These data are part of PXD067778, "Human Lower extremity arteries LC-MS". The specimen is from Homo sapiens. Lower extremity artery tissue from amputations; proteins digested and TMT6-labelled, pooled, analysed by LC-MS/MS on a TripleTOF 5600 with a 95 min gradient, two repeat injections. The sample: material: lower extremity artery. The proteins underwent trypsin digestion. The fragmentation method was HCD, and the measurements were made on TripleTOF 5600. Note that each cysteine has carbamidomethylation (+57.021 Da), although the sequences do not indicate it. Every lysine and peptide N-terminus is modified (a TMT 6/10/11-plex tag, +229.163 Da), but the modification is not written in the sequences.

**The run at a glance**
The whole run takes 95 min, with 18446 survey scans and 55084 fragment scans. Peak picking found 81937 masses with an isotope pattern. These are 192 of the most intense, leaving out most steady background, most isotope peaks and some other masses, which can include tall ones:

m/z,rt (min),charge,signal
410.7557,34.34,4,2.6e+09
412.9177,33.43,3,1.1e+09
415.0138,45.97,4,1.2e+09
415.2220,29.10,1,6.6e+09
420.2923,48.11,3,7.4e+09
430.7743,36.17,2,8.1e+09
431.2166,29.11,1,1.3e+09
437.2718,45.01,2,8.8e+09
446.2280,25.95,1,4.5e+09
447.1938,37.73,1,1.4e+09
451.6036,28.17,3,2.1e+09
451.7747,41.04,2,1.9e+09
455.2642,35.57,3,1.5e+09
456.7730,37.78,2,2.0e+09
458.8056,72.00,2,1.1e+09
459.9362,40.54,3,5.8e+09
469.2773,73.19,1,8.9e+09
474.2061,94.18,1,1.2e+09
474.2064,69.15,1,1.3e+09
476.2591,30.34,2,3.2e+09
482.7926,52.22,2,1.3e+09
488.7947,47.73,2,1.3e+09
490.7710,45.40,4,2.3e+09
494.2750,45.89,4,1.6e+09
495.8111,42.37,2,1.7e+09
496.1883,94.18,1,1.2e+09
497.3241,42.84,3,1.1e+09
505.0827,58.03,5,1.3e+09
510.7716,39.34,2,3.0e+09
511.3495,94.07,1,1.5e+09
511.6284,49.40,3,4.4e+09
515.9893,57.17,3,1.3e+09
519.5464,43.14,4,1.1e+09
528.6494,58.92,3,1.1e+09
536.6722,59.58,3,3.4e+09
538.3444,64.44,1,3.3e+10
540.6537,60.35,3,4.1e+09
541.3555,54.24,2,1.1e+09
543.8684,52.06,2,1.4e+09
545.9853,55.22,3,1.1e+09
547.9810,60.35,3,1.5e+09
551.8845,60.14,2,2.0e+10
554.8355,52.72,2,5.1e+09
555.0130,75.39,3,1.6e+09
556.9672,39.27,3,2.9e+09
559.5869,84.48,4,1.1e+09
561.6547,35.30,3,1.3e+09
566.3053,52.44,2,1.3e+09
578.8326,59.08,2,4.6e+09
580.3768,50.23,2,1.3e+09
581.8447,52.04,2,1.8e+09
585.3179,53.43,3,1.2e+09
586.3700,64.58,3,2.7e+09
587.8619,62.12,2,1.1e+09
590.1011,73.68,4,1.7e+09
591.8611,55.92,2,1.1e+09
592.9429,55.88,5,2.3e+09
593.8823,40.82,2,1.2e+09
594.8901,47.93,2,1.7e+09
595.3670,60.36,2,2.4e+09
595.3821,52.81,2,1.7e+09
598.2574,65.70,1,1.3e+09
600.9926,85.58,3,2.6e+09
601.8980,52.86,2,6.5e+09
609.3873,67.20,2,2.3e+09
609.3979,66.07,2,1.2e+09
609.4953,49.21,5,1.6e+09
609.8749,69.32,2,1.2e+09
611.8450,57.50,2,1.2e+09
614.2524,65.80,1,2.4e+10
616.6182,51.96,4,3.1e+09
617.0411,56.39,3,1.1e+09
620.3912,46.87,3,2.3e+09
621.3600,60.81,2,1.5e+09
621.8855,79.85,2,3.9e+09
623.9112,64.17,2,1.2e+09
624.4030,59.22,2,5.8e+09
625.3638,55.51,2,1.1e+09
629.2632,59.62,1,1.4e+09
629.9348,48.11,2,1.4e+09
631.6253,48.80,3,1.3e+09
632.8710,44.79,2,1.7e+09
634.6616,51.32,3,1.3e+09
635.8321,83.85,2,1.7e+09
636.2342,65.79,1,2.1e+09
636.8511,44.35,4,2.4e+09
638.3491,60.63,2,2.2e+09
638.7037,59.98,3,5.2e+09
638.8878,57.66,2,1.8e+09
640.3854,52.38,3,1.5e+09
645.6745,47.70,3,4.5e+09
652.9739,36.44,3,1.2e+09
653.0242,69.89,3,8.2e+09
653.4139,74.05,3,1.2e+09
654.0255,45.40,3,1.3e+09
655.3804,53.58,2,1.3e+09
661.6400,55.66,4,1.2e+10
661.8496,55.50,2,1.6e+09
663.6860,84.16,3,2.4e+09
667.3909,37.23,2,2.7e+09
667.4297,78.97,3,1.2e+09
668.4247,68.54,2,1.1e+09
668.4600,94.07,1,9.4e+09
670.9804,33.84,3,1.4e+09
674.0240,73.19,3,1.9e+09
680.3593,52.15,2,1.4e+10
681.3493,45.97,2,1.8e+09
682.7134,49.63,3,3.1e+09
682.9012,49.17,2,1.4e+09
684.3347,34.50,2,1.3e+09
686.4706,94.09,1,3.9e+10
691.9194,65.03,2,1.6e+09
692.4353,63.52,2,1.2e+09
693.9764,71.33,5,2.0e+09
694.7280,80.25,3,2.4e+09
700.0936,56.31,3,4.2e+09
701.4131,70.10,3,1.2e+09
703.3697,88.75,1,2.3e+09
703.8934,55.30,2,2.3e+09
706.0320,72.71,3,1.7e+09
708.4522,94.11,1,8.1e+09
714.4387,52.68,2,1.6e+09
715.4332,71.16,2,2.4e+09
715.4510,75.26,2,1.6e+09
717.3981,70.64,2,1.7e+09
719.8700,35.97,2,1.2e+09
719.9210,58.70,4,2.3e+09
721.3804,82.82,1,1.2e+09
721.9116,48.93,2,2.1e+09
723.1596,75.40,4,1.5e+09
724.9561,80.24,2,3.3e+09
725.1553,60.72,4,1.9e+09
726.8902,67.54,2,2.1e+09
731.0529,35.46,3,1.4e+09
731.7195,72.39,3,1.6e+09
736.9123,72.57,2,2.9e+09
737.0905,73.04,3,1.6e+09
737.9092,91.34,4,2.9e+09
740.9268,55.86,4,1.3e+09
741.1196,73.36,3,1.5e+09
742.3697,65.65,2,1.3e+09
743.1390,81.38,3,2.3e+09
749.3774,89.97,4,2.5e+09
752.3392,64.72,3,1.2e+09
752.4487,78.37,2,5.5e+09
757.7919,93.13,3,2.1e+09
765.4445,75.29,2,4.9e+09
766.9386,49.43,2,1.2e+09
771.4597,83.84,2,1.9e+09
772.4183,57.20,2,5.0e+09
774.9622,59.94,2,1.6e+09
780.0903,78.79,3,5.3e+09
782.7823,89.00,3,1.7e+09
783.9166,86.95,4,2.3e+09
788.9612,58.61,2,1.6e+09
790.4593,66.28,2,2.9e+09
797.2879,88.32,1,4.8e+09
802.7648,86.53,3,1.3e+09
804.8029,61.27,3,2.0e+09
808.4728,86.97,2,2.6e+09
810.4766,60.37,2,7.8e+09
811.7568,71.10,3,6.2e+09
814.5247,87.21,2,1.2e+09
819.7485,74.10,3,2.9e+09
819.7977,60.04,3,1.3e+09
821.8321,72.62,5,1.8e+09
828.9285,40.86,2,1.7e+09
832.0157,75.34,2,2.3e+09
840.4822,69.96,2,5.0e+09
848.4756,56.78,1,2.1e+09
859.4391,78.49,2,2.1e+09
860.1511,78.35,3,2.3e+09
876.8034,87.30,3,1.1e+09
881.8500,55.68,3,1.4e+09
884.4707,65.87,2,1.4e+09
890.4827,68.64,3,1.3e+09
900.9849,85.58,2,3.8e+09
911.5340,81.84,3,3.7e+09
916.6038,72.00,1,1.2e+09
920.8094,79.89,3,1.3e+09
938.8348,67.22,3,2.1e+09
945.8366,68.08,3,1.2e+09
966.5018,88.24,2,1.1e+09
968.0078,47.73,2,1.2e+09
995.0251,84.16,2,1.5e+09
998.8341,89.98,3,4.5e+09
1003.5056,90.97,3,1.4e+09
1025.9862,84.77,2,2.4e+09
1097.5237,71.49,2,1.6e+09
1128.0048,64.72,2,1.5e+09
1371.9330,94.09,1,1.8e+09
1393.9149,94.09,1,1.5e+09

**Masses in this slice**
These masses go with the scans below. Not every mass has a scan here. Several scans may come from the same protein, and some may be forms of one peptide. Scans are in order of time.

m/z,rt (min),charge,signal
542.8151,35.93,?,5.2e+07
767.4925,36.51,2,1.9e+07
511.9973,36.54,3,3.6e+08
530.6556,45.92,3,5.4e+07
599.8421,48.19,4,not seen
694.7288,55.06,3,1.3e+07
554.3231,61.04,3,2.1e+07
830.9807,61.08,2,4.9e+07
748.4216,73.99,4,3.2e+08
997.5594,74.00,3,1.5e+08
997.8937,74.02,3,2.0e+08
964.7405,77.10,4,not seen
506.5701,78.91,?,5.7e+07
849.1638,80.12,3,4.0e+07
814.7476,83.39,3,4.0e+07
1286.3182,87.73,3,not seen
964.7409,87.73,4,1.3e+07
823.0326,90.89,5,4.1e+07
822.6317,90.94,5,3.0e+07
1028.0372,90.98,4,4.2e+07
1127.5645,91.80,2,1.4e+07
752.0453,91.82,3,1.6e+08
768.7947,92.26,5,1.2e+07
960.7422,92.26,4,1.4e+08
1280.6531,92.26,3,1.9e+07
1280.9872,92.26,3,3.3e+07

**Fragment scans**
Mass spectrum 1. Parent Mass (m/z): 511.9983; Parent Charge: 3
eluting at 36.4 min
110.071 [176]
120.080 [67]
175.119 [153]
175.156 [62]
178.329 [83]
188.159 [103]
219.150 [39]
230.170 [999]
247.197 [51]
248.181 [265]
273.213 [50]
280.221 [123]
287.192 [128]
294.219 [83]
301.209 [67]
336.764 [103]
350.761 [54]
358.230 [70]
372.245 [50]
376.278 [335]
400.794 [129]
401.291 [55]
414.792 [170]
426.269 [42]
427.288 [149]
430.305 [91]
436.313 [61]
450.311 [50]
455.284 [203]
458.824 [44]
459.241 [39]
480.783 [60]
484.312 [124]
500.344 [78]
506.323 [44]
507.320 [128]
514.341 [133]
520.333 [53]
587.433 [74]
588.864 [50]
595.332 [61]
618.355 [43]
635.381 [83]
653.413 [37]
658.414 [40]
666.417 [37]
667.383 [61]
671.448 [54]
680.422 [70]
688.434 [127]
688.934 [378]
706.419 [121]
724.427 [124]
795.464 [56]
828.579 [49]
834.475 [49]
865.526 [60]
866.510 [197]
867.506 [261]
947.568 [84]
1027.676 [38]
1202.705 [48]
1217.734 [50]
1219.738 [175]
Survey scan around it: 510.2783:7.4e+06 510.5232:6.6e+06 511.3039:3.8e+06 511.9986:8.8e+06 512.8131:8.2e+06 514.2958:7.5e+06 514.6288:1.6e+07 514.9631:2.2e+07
Ion assignments: 376.278 is y1, 507.320 is y2, 635.381 is y3, 706.419 is y4, 834.475 is y5, 947.568 is y6, 587.433 is b1, 294.219 is b1^2, 350.761 is b2^2, 828.579 is b3, 414.792 is b3^2, 450.311 is b4^2, 1027.676 is b5, 514.341 is b5^2, 618.355 is y3-NH3, 506.323 is precursor-NH3^3, 230.170 is cleaved tag
Leading candidate: KLQAQMK [near certain]

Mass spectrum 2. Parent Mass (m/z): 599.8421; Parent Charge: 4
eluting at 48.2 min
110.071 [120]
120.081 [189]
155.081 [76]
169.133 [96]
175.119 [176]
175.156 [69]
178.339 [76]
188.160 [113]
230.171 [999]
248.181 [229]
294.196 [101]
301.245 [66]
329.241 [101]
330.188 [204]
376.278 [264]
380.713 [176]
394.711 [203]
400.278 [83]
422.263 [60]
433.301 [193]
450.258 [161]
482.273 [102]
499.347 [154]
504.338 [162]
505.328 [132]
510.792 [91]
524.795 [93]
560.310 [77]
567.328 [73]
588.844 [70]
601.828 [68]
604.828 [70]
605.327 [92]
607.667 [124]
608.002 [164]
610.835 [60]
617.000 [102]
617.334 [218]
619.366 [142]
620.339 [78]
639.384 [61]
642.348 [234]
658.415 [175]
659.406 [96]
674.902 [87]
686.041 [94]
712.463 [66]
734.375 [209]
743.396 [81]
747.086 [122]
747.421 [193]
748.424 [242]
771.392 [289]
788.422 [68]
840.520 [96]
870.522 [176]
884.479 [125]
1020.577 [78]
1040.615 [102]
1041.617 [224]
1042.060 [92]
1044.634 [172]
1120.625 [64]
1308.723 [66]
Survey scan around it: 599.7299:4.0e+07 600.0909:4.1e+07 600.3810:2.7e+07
Ion assignments: 376.278 is y1, 505.328 is y2, 619.366 is y3, 588.844 is y6^2, 639.384 is y7^2, 674.902 is y8^2, 450.258 is y8^3, 748.424 is y9^2, 330.188 is b4^2, 788.422 is b5, 394.711 is b5^2, 524.795 is b7^2, 560.310 is b8^2, 610.835 is b9^2, 642.348 is b4-NH3, 771.392 is b5-NH3, 884.479 is b6-NH3, 601.828 is b9-H2O^2, 120.081 is imm. F, 230.171 is cleaved tag
Leading candidate: ASRDEIFATAKENEK [near certain]

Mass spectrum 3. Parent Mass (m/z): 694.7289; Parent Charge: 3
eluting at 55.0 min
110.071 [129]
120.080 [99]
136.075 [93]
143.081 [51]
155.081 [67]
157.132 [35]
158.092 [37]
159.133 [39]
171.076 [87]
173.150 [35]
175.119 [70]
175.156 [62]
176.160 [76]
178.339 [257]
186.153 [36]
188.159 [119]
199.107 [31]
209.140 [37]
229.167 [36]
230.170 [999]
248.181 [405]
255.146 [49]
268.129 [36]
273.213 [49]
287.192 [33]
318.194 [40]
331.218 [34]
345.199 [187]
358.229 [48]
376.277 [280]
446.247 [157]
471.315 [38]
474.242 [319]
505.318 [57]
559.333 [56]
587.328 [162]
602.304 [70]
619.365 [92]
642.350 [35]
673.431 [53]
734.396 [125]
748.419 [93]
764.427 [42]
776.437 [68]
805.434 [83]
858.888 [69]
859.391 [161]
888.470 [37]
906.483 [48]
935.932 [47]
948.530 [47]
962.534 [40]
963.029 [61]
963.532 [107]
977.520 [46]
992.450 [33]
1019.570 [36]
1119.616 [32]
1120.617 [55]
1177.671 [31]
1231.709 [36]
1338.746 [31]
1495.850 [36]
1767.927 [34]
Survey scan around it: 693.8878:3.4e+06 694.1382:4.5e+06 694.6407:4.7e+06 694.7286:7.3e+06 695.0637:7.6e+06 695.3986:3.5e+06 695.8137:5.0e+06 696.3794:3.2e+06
Compared with scan 2, this peptide measures about 314.17 Da lighter. Shared peaks include scan 2's y1, y2 and y3. Moved by the same mass: scan 2's b5 to 474.242 (b2 here).
Ion assignments: 376.277 is y1, 505.318 is y2, 619.365 is y3, 1495.850 is y9, 345.199 is b1, 474.242 is b2, 587.328 is b3, 734.396 is b4, 805.434 is b5, 906.483 is b6, 977.520 is b7, 888.470 is b6-H2O, 446.247 is a2, 559.333 is a3, 120.080 is imm. F, 230.170 is cleaved tag
Leading candidate: DEIFATAKENEK [near certain]

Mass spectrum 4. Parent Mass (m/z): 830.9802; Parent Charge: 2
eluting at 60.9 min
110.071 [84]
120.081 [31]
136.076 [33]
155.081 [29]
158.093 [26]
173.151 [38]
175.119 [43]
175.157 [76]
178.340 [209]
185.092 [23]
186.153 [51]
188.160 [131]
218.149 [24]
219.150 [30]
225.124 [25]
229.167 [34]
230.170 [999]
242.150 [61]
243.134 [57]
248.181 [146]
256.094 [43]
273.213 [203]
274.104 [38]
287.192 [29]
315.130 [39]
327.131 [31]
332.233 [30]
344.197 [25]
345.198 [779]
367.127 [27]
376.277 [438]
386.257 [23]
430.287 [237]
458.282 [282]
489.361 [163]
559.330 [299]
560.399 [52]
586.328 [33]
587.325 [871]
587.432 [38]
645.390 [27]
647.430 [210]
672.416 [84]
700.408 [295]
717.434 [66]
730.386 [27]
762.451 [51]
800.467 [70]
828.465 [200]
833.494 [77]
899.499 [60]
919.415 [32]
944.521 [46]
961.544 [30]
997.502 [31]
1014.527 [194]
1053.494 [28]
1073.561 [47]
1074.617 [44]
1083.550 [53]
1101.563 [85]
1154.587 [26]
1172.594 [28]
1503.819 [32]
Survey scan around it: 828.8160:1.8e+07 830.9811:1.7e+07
Ion assignments: 376.277 is y1, 489.361 is y2, 560.399 is y3, 647.430 is y4, 762.451 is y5, 833.494 is y6, 961.544 is y7, 345.198 is b1, 458.282 is b2, 587.325 is b3, 700.408 is b4, 828.465 is b5, 899.499 is b6, 1014.527 is b7, 1101.563 is b8, 1172.594 is b9, 944.521 is y7-NH3, 997.502 is b7-NH3, 1083.550 is b8-H2O, 1154.587 is b9-H2O, 430.287 is a2, 559.330 is a3, 672.416 is a4, 800.467 is a5, 225.124 is LE-H2O internal, 242.150 is LQ internal, 243.134 is LE internal, 256.094 is ADS-H2O internal, 274.104 is ADS internal, 315.130 is QAD internal, 230.170 is cleaved tag
Leading candidate: DLELQADSAIK [near certain]

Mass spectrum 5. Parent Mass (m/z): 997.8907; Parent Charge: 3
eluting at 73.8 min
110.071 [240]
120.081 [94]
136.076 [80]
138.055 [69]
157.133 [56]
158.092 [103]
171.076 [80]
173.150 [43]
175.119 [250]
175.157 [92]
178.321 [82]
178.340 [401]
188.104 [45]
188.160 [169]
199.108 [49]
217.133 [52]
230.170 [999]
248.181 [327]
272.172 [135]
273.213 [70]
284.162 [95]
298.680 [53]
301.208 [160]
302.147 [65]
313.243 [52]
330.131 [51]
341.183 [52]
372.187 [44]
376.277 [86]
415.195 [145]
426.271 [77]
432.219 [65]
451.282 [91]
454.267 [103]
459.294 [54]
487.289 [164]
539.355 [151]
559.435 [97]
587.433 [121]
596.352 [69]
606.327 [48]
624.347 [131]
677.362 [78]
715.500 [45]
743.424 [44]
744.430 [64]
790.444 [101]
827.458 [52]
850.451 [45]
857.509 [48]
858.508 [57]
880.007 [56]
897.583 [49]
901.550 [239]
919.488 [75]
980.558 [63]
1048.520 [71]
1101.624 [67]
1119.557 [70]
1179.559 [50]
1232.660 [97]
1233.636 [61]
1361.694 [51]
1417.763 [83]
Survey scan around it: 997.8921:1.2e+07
Ion assignments: 175.119 is y1, 606.327 is y6, 677.362 is y7, 790.444 is y8, 919.488 is y9, 1048.520 is y10, 1119.557 is y11, 1232.660 is y12, 1361.694 is y13, 587.433 is b1, 715.500 is b2, 901.550 is b4, 451.282 is b4^2, 880.007 is b9^2, 158.092 is y1-NH3, 302.147 is y3-NH3, 559.435 is a1, 330.131 is AEE internal, 230.170 is cleaved tag
Leading candidate: KQADLEKEELAEELASSLSGR via the M+1 peak [near certain]

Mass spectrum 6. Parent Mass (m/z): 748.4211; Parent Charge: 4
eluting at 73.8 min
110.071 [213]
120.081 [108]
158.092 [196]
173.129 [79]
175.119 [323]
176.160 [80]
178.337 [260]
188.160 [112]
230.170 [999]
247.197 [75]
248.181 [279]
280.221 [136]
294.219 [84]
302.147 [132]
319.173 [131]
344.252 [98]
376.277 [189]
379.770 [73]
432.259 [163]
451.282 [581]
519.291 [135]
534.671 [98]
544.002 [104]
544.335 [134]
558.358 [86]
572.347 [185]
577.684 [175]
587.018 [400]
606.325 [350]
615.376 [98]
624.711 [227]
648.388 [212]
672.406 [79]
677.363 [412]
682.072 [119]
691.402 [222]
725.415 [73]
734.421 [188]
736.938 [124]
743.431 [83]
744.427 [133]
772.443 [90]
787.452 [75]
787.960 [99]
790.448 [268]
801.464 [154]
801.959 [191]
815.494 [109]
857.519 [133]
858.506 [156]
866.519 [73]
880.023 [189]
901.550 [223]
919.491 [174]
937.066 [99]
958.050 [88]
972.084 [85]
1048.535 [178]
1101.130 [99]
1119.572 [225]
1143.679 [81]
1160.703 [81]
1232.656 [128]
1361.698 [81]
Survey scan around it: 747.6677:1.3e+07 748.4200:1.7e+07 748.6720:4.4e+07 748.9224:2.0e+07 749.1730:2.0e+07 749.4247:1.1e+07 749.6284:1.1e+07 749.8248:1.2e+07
Ion assignments: 175.119 is y1, 319.173 is y3, 432.259 is y4, 519.291 is y5, 606.325 is y6, 677.363 is y7, 790.448 is y8, 919.491 is y9, 1048.535 is y10, 1119.572 is y11, 1232.656 is y12, 1361.698 is y13, 294.219 is b1^2, 901.550 is b4, 451.282 is b4^2, 1143.679 is b6, 572.347 is b6^2, 815.494 is b8^2, 544.002 is b8^3, 880.023 is b9^2, 587.018 is b9^3, 624.711 is b10^3, 972.084 is b11^2, 648.388 is b11^3, 691.402 is b12^3, 1101.130 is b13^2, 734.421 is b13^3, 158.092 is y1-NH3, 302.147 is y3-NH3, 772.443 is y8-H2O, 230.170 is cleaved tag, 544.335 is b8^3 M+1
Leading candidate: KQADLEKEELAEELASSLSGR [near certain]

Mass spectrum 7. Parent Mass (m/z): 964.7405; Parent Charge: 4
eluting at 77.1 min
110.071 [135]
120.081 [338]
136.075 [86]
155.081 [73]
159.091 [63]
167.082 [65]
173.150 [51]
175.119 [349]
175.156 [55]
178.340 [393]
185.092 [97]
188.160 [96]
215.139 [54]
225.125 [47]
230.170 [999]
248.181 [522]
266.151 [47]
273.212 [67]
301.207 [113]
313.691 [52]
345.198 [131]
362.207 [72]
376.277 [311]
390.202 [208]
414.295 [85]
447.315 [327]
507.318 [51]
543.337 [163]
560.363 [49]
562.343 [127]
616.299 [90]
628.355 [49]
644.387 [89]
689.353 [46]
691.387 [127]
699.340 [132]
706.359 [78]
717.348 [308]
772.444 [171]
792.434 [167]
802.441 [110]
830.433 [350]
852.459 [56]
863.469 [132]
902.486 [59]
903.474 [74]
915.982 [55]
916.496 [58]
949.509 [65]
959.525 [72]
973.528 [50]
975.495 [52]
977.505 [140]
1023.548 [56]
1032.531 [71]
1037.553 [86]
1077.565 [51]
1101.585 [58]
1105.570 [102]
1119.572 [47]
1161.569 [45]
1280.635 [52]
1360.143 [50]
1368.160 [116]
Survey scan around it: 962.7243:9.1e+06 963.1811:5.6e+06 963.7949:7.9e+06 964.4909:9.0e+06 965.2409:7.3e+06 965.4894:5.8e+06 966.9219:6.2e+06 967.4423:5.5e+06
Ion assignments: 376.277 is y1, 447.315 is y2, 562.343 is y3, 691.387 is y4, 792.434 is y5, 863.469 is y6, 301.207 is b1, 414.295 is b2, 543.337 is b3, 644.387 is b4, 772.444 is b5, 1032.531 is b7, 1161.569 is b8, 973.528 is y7-H2O, 1368.160 is b19-NH3^2, 273.212 is a1, 230.170 is cleaved tag
Leading candidate: ALETQMEEM(ox)KTQLEELEDELQATEDAK [near certain]

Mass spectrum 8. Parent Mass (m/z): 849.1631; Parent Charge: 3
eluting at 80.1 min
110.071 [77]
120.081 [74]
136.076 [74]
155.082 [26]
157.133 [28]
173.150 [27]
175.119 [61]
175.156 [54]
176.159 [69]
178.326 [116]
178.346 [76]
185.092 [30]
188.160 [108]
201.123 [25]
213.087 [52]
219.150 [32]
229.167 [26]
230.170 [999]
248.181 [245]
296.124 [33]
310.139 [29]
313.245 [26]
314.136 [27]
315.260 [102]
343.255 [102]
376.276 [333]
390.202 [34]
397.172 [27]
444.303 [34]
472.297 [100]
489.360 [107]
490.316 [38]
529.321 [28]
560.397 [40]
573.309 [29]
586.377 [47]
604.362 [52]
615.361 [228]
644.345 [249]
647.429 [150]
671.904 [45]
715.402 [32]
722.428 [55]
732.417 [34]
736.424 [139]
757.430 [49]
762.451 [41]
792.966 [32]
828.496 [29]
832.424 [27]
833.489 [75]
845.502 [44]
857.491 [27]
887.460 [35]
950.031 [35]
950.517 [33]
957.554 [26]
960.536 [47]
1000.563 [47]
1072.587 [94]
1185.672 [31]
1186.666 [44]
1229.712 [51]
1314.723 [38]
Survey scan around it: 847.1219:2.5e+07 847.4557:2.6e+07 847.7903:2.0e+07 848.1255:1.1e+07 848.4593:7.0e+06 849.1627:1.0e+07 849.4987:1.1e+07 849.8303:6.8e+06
Against scan 4, this peptide measures about 884.52 Da heavier. Recurring here: that scan's y1, y2, y3, y4, y5 and y6. Moved by the same mass: scan 4's b1 to 1229.712 (b7 here).
Ion assignments: 376.276 is y1, 489.360 is y2, 560.397 is y3, 647.429 is y4, 762.451 is y5, 833.489 is y6, 343.255 is b1, 472.297 is b2, 529.321 is b3, 644.345 is b4, 757.430 is b5, 1229.712 is b7, 615.361 is b7^2, 671.904 is b8^2, 736.424 is b9^2, 792.966 is b10^2, 950.031 is b13^2, 1185.672 is y9-H2O, 1000.563 is y14-NH3^2, 315.260 is a1, 444.303 is a2, 586.377 is DLK internal, 230.170 is cleaved tag, 1186.666 is y9-H2O M+1
Leading candidate: LEGDLKDLELQADSAIK [near certain]

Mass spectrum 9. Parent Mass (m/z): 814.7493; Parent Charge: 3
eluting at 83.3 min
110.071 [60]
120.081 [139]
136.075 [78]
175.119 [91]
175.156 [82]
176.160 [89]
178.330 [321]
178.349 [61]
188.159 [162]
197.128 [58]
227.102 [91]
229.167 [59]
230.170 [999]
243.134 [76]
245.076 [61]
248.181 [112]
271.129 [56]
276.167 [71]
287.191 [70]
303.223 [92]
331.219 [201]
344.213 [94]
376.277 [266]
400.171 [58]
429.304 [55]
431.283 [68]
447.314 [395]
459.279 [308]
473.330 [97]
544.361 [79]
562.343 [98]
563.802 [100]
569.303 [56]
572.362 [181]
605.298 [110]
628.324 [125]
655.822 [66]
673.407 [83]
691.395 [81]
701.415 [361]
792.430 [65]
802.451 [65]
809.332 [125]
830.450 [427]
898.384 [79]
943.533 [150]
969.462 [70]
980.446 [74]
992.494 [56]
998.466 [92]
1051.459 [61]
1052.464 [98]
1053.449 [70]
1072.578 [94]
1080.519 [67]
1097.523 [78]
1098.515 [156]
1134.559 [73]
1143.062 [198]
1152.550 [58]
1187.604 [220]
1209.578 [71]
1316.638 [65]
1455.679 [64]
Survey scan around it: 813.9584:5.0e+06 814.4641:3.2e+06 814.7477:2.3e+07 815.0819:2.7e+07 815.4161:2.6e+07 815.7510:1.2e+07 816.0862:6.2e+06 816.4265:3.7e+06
Ion assignments: -
Leading candidate: not identified

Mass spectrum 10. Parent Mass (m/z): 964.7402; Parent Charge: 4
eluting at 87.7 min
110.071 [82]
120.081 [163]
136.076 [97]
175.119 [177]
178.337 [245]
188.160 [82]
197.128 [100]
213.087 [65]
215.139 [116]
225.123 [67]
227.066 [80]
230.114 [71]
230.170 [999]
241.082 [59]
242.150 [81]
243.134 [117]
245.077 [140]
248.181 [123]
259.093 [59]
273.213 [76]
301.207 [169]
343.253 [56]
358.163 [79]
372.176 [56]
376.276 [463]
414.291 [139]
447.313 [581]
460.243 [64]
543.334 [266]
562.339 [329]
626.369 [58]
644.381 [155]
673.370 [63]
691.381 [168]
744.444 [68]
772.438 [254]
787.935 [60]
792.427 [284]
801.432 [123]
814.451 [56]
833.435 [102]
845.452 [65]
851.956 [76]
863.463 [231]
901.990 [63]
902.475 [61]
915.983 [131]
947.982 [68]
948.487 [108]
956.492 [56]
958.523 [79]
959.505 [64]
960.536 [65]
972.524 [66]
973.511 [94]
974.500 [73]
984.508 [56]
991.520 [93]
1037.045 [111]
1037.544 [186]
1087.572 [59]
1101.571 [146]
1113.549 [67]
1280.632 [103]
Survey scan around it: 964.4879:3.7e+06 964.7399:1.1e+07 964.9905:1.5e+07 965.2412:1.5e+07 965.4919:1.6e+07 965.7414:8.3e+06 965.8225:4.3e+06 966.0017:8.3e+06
Same precursor as scan 7, but 11 min later. A modification may sit on another residue here, which would move the fragments between the two sites. The peaks in common include that scan's b4, b5, y1, y2, y3, y4, y5 and y6.
Ion assignments: 376.276 is y1, 447.313 is y2, 562.339 is y3, 691.381 is y4, 792.427 is y5, 863.463 is y6, 991.520 is y7, 301.207 is b1, 414.291 is b2, 543.334 is b3, 644.381 is b4, 772.438 is b5, 833.435 is b10^2, 947.982 is b12^2, 673.370 is y4-H2O, 845.452 is y6-H2O, 973.511 is y7-H2O, 974.500 is y7-NH3, 1087.572 is y8-NH3, 626.369 is b4-H2O, 273.213 is a1, 744.444 is a5, 215.139 is LE-CO internal, 225.123 is LE-H2O internal, 227.066 is ED-H2O internal, 230.114 is TQ internal, 241.082 is EE-H2O internal, 242.150 is QL internal, 243.134 is LE internal, 245.077 is ED internal, 259.093 is EE internal, 358.163 is LED internal, 372.176 is LEE internal, 230.170 is cleaved tag, 948.487 is b12^2 M+1
Leading candidate: ALETQM(ox)EEMKTQLEELEDELQATEDAK [very likely]; else ALETQMEEM(ox)KTQLEELEDELQATEDAK [long shot]

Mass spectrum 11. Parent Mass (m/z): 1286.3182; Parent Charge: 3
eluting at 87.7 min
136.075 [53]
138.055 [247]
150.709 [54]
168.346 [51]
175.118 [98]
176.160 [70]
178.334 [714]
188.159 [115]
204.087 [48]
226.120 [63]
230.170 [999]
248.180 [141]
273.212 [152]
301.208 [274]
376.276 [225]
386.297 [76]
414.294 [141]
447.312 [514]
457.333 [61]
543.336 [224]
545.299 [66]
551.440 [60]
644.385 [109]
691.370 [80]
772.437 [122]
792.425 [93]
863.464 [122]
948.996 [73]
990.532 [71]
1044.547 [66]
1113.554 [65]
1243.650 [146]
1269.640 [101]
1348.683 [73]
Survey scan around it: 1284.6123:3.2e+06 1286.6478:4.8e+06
Ion assignments: 376.276 is y1, 447.312 is y2, 691.370 is y4, 792.425 is y5, 863.464 is y6, 1348.683 is y10, 301.208 is b1, 414.294 is b2, 543.336 is b3, 644.385 is b4, 772.437 is b5, 273.212 is a1, 386.297 is a2, 230.170 is cleaved tag
Leading candidate: ALETQM(ox)EEMKTQLEELEDELQATEDAK via the M+1 peak [toss-up]; else ALETQMEEM(ox)KTQLEELEDELQATEDAK via the M+1 peak [long shot]

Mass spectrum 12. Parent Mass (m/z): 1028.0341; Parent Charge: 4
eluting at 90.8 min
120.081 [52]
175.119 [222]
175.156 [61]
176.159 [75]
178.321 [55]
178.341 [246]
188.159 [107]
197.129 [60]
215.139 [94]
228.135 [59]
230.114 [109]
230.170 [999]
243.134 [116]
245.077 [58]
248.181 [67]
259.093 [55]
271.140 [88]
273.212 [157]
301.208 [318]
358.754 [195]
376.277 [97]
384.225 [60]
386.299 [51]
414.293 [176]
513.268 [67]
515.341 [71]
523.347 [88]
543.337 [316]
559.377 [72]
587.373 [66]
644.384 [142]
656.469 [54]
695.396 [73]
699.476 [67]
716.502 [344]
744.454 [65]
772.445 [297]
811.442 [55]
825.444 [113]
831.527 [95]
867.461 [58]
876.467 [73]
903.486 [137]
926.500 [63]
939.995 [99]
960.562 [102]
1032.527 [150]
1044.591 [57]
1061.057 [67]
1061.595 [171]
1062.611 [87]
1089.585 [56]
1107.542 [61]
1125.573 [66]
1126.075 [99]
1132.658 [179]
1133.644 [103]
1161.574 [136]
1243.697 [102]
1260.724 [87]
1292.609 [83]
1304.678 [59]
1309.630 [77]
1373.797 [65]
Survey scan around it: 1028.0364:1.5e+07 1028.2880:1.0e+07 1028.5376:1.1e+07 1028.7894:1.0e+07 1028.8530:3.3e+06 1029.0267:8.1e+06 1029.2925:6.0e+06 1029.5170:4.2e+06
Against scan 7, this peptide measures about 253.17 Da heavier. The peaks in common include scan 7's b1, b2, b3, b4, b5, b7 and b8.
Ion assignments: 175.119 is y1, 716.502 is y4, 358.754 is y4^2, 831.527 is y5, 960.562 is y6, 1132.658 is y8, 1260.724 is y9, 1373.797 is y10, 301.208 is b1, 414.293 is b2, 543.337 is b3, 644.384 is b4, 772.445 is b5, 903.486 is b6, 1032.527 is b7, 1161.574 is b8, 1292.609 is b9, 825.444 is b10^2, 939.995 is b12^2, 1061.057 is b14^2, 1125.573 is b15^2, 699.476 is y4-NH3, 1044.591 is y7-NH3, 1243.697 is y9-NH3, 867.461 is b11-NH3^2, 273.212 is a1, 386.299 is a2, 515.341 is a3, 215.139 is LE-CO internal, 230.114 is TQ internal, 243.134 is LE internal, 245.077 is ED internal, 259.093 is EE internal, 587.373 is KTQ internal, 230.170 is cleaved tag, 1126.075 is b15^2 M+1
Leading candidate: ALETQMEEMKTQLEELEDELQATEDAKLR [near certain]

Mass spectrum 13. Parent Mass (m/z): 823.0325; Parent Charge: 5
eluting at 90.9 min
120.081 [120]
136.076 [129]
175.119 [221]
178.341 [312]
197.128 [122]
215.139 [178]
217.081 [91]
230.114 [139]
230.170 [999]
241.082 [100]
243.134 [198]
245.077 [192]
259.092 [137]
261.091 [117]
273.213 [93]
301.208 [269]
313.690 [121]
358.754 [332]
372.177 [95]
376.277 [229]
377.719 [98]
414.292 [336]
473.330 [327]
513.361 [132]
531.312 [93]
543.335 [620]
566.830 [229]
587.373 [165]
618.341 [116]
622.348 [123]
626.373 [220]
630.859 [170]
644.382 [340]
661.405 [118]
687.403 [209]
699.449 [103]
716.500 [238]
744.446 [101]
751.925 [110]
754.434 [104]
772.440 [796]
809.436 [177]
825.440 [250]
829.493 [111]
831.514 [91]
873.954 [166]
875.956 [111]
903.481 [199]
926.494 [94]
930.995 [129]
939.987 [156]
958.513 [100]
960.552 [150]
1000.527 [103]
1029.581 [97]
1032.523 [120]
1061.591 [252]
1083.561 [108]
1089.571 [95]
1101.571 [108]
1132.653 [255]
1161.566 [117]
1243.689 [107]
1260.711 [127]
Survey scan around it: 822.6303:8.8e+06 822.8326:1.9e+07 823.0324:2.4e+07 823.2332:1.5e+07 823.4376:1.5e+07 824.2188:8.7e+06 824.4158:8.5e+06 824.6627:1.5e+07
Ion assignments: 175.119 is y1, 716.500 is y4, 358.754 is y4^2, 531.312 is y7^2, 1132.653 is y8, 566.830 is y8^2, 1260.711 is y9, 630.859 is y9^2, 687.403 is y10^2, 751.925 is y11^2, 809.436 is y12^2, 873.954 is y13^2, 301.208 is b1, 414.292 is b2, 543.335 is b3, 644.382 is b4, 772.440 is b5, 903.481 is b6, 1032.523 is b7, 1161.566 is b8, 825.440 is b10^2, 875.956 is b11^2, 939.987 is b12^2, 1243.689 is y9-NH3, 622.348 is y9-NH3^2, 626.373 is b4-H2O, 754.434 is b5-H2O, 273.213 is a1, 744.446 is a5, 215.139 is LE-CO internal, 217.081 is ED-CO internal, 230.114 is TQ internal, 241.082 is EE-H2O internal, 243.134 is LE internal, 245.077 is ED internal, 259.092 is EE internal, 261.091 is ME internal, 372.177 is LEE internal, 587.373 is KTQ internal, 230.170 is cleaved tag
Leading candidate: ALETQMEEMKTQLEELEDELQATEDAKLR via the M+2 peak [near certain]

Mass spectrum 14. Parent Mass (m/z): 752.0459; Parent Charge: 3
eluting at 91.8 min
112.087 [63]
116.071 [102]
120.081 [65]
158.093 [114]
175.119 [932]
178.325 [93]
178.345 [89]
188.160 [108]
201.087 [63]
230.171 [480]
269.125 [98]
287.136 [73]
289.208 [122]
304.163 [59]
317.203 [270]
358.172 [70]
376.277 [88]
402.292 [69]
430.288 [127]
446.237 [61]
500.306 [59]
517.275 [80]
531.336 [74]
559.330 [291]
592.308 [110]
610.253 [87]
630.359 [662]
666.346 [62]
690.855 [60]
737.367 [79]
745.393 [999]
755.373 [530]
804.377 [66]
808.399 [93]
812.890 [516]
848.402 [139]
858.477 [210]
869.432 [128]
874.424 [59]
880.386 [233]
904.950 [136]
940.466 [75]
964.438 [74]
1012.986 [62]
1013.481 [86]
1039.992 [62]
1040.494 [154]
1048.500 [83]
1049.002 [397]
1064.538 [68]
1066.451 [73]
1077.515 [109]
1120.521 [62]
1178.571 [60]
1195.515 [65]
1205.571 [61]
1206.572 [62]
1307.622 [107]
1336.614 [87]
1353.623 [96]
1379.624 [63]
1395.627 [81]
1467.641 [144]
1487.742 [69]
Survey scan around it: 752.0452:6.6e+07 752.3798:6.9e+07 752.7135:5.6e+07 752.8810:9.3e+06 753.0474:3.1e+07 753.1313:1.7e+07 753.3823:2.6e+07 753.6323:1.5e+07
Ion assignments: 175.119 is y1, 304.163 is y2, 446.237 is y4, 517.275 is y5, 755.373 is y13^2, 812.890 is y14^2, 848.402 is y15^2, 317.203 is b1, 430.288 is b2, 559.330 is b3, 745.393 is b5, 858.477 is b6, 158.093 is y1-NH3, 287.136 is y2-NH3, 358.172 is y3-NH3, 1120.521 is y10-NH3, 1379.624 is y12-NH3, 804.377 is y14-NH3^2, 289.208 is a1, 402.292 is a2, 531.336 is a3, 201.087 is EA internal, 112.087 is imm. R-NH3, 230.171 is cleaved tag
Leading candidate: SLEADLMQLQEDLAAAER + a sodium ion in place of a proton (+21.982 Da) (site open) [very likely]

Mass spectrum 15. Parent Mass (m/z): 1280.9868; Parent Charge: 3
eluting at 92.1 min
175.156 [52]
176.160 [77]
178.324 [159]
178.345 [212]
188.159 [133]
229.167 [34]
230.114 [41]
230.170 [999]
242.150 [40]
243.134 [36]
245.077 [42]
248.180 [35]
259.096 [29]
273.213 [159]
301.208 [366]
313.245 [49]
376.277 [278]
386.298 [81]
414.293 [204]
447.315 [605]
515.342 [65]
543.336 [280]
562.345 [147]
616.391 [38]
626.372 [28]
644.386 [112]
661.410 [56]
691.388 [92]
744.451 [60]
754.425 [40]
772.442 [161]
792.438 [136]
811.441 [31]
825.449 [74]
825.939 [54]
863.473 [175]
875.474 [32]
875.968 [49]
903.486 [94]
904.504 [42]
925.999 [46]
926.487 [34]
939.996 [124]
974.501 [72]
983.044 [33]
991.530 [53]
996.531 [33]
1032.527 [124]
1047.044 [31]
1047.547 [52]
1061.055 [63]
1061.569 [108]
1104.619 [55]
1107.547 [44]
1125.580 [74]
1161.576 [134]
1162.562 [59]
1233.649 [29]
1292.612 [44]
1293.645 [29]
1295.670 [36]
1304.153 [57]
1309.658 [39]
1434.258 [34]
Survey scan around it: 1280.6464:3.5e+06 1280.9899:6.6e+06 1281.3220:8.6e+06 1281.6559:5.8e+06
Ion assignments: 376.277 is y1, 447.315 is y2, 562.345 is y3, 691.388 is y4, 792.438 is y5, 863.473 is y6, 991.530 is y7, 1104.619 is y8, 1233.649 is y9, 301.208 is b1, 414.293 is b2, 543.336 is b3, 644.386 is b4, 772.442 is b5, 903.486 is b6, 1032.527 is b7, 1161.576 is b8, 1292.612 is b9, 825.449 is b10^2, 875.968 is b11^2, 939.996 is b12^2, 996.531 is b13^2, 1061.055 is b14^2, 1125.580 is b15^2, 1304.153 is b18^2, 974.501 is y7-NH3, 626.372 is b4-H2O, 754.425 is b5-H2O, 273.213 is a1, 386.298 is a2, 515.342 is a3, 616.391 is a4, 744.451 is a5, 230.114 is TQ internal, 242.150 is QL internal, 243.134 is LE internal, 245.077 is ED internal, 259.096 is EE internal, 230.170 is cleaved tag
Leading candidate: ALETQMEEMKTQLEELEDELQATEDAK via the M+1 peak [near certain]

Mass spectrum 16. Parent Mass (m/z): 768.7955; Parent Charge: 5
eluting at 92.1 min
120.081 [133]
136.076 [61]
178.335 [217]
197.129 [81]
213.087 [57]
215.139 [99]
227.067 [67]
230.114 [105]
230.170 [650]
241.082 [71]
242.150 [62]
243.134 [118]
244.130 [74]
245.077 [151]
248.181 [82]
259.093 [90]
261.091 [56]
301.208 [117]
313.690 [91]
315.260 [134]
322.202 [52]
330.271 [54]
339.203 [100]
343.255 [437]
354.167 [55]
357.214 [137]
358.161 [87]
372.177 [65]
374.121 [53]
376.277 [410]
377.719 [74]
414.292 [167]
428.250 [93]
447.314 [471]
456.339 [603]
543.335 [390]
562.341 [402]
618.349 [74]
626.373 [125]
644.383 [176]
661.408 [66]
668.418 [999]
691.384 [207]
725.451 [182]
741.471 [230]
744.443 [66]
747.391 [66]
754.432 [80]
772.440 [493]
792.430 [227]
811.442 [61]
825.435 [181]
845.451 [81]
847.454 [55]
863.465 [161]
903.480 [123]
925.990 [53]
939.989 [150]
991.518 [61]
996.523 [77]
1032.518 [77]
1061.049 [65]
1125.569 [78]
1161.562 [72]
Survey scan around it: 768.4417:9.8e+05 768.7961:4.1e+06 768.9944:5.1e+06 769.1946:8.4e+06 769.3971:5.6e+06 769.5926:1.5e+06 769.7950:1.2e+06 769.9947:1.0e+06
Against scan 10, the neutral mass is about 15.99 Da lighter. The peaks in common include that scan's b5, y1, y2, y3, y4, y5, y6 and y7. Moved by the same mass, divided by the ion's charge: scan 10's b10^2 to 825.435, b12^2 to 939.989.
Ion assignments: 376.277 is y1, 447.314 is y2, 562.341 is y3, 691.384 is y4, 792.430 is y5, 863.465 is y6, 991.518 is y7, 301.208 is b1, 414.292 is b2, 543.335 is b3, 644.383 is b4, 772.440 is b5, 903.480 is b6, 1032.518 is b7, 1161.562 is b8, 825.435 is b10^2, 939.989 is b12^2, 996.523 is b13^2, 1061.049 is b14^2, 1125.569 is b15^2, 845.451 is y6-H2O, 626.373 is b4-H2O, 754.432 is b5-H2O, 744.443 is a5, 215.139 is LE-CO internal, 227.067 is ED-H2O internal, 230.114 is TQ internal, 241.082 is EE-H2O internal, 242.150 is QL internal, 243.134 is LE internal, 245.077 is ED internal, 259.093 is EE internal, 261.091 is ME internal, 354.167 is LEE-H2O internal, 358.161 is LED internal, 372.177 is LEE internal, 374.121 is EDE internal, 618.349 is EMK internal, 747.391 is EEMK internal, 230.170 is cleaved tag
Leading candidate: ALETQMEEMKTQLEELEDELQATEDAK [near certain]

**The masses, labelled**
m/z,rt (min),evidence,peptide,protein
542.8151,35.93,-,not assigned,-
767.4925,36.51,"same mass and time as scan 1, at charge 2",KLQAQMK,MYH11 (or a close relative)
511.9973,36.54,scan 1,KLQAQMK,MYH11 (or a close relative)
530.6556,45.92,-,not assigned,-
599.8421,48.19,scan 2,ASRDEIFATAKENEK,MYH11
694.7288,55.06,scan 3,DEIFATAKENEK,MYH11
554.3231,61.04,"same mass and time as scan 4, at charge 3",DLELQADSAIK,MYH11
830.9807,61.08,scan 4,DLELQADSAIK,MYH11
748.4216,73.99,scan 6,KQADLEKEELAEELASSLSGR,MYH11
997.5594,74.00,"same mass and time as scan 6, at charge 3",KQADLEKEELAEELASSLSGR,MYH11
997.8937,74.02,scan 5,KQADLEKEELAEELASSLSGR via the M+1 peak,MYH11
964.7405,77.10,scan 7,ALETQMEEM(ox)KTQLEELEDELQATEDAK,MYH11
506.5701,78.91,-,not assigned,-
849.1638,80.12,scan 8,LEGDLKDLELQADSAIK,MYH11
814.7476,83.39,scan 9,not assigned,-
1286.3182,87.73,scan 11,ALETQM(ox)EEMKTQLEELEDELQATEDAK via the M+1 peak (site uncertain),MYH11
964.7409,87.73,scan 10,ALETQM(ox)EEMKTQLEELEDELQATEDAK (site uncertain),MYH11
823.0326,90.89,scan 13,ALETQMEEMKTQLEELEDELQATEDAKLR via the M+2 peak,MYH11
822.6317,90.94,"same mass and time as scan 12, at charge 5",ALETQMEEMKTQLEELEDELQATEDAKLR,MYH11
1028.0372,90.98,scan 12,ALETQMEEMKTQLEELEDELQATEDAKLR,MYH11
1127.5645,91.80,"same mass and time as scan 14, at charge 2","SLEADLMQLQEDLAAAER plus a sodium ion in place of a proton (+21.982 Da), site not determined",MYH11
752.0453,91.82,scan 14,"SLEADLMQLQEDLAAAER and a sodium ion in place of a proton (+21.982 Da), position not fixed by the fragments",MYH11
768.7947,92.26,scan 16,ALETQMEEMKTQLEELEDELQATEDAK,MYH11
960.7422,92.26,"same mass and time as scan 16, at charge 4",ALETQMEEMKTQLEELEDELQATEDAK,MYH11
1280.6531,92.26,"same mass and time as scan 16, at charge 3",ALETQMEEMKTQLEELEDELQATEDAK,MYH11
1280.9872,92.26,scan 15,ALETQMEEMKTQLEELEDELQATEDAK via the M+1 peak,MYH11

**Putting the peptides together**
- Scans 1, 2, 3, 4, 5, 6, 7, 8, 10, 11, 12, 13, 14, 15 and 16: 9 peptides of Myosin-11 (MYH11, P35749). These scans cover residues 1536-1564, 1622-1638, 1649-1655, 1666-1680, 1684-1701 and 1704-1724 of its 1972 residues. 1 of the peptides could also come from a close relative.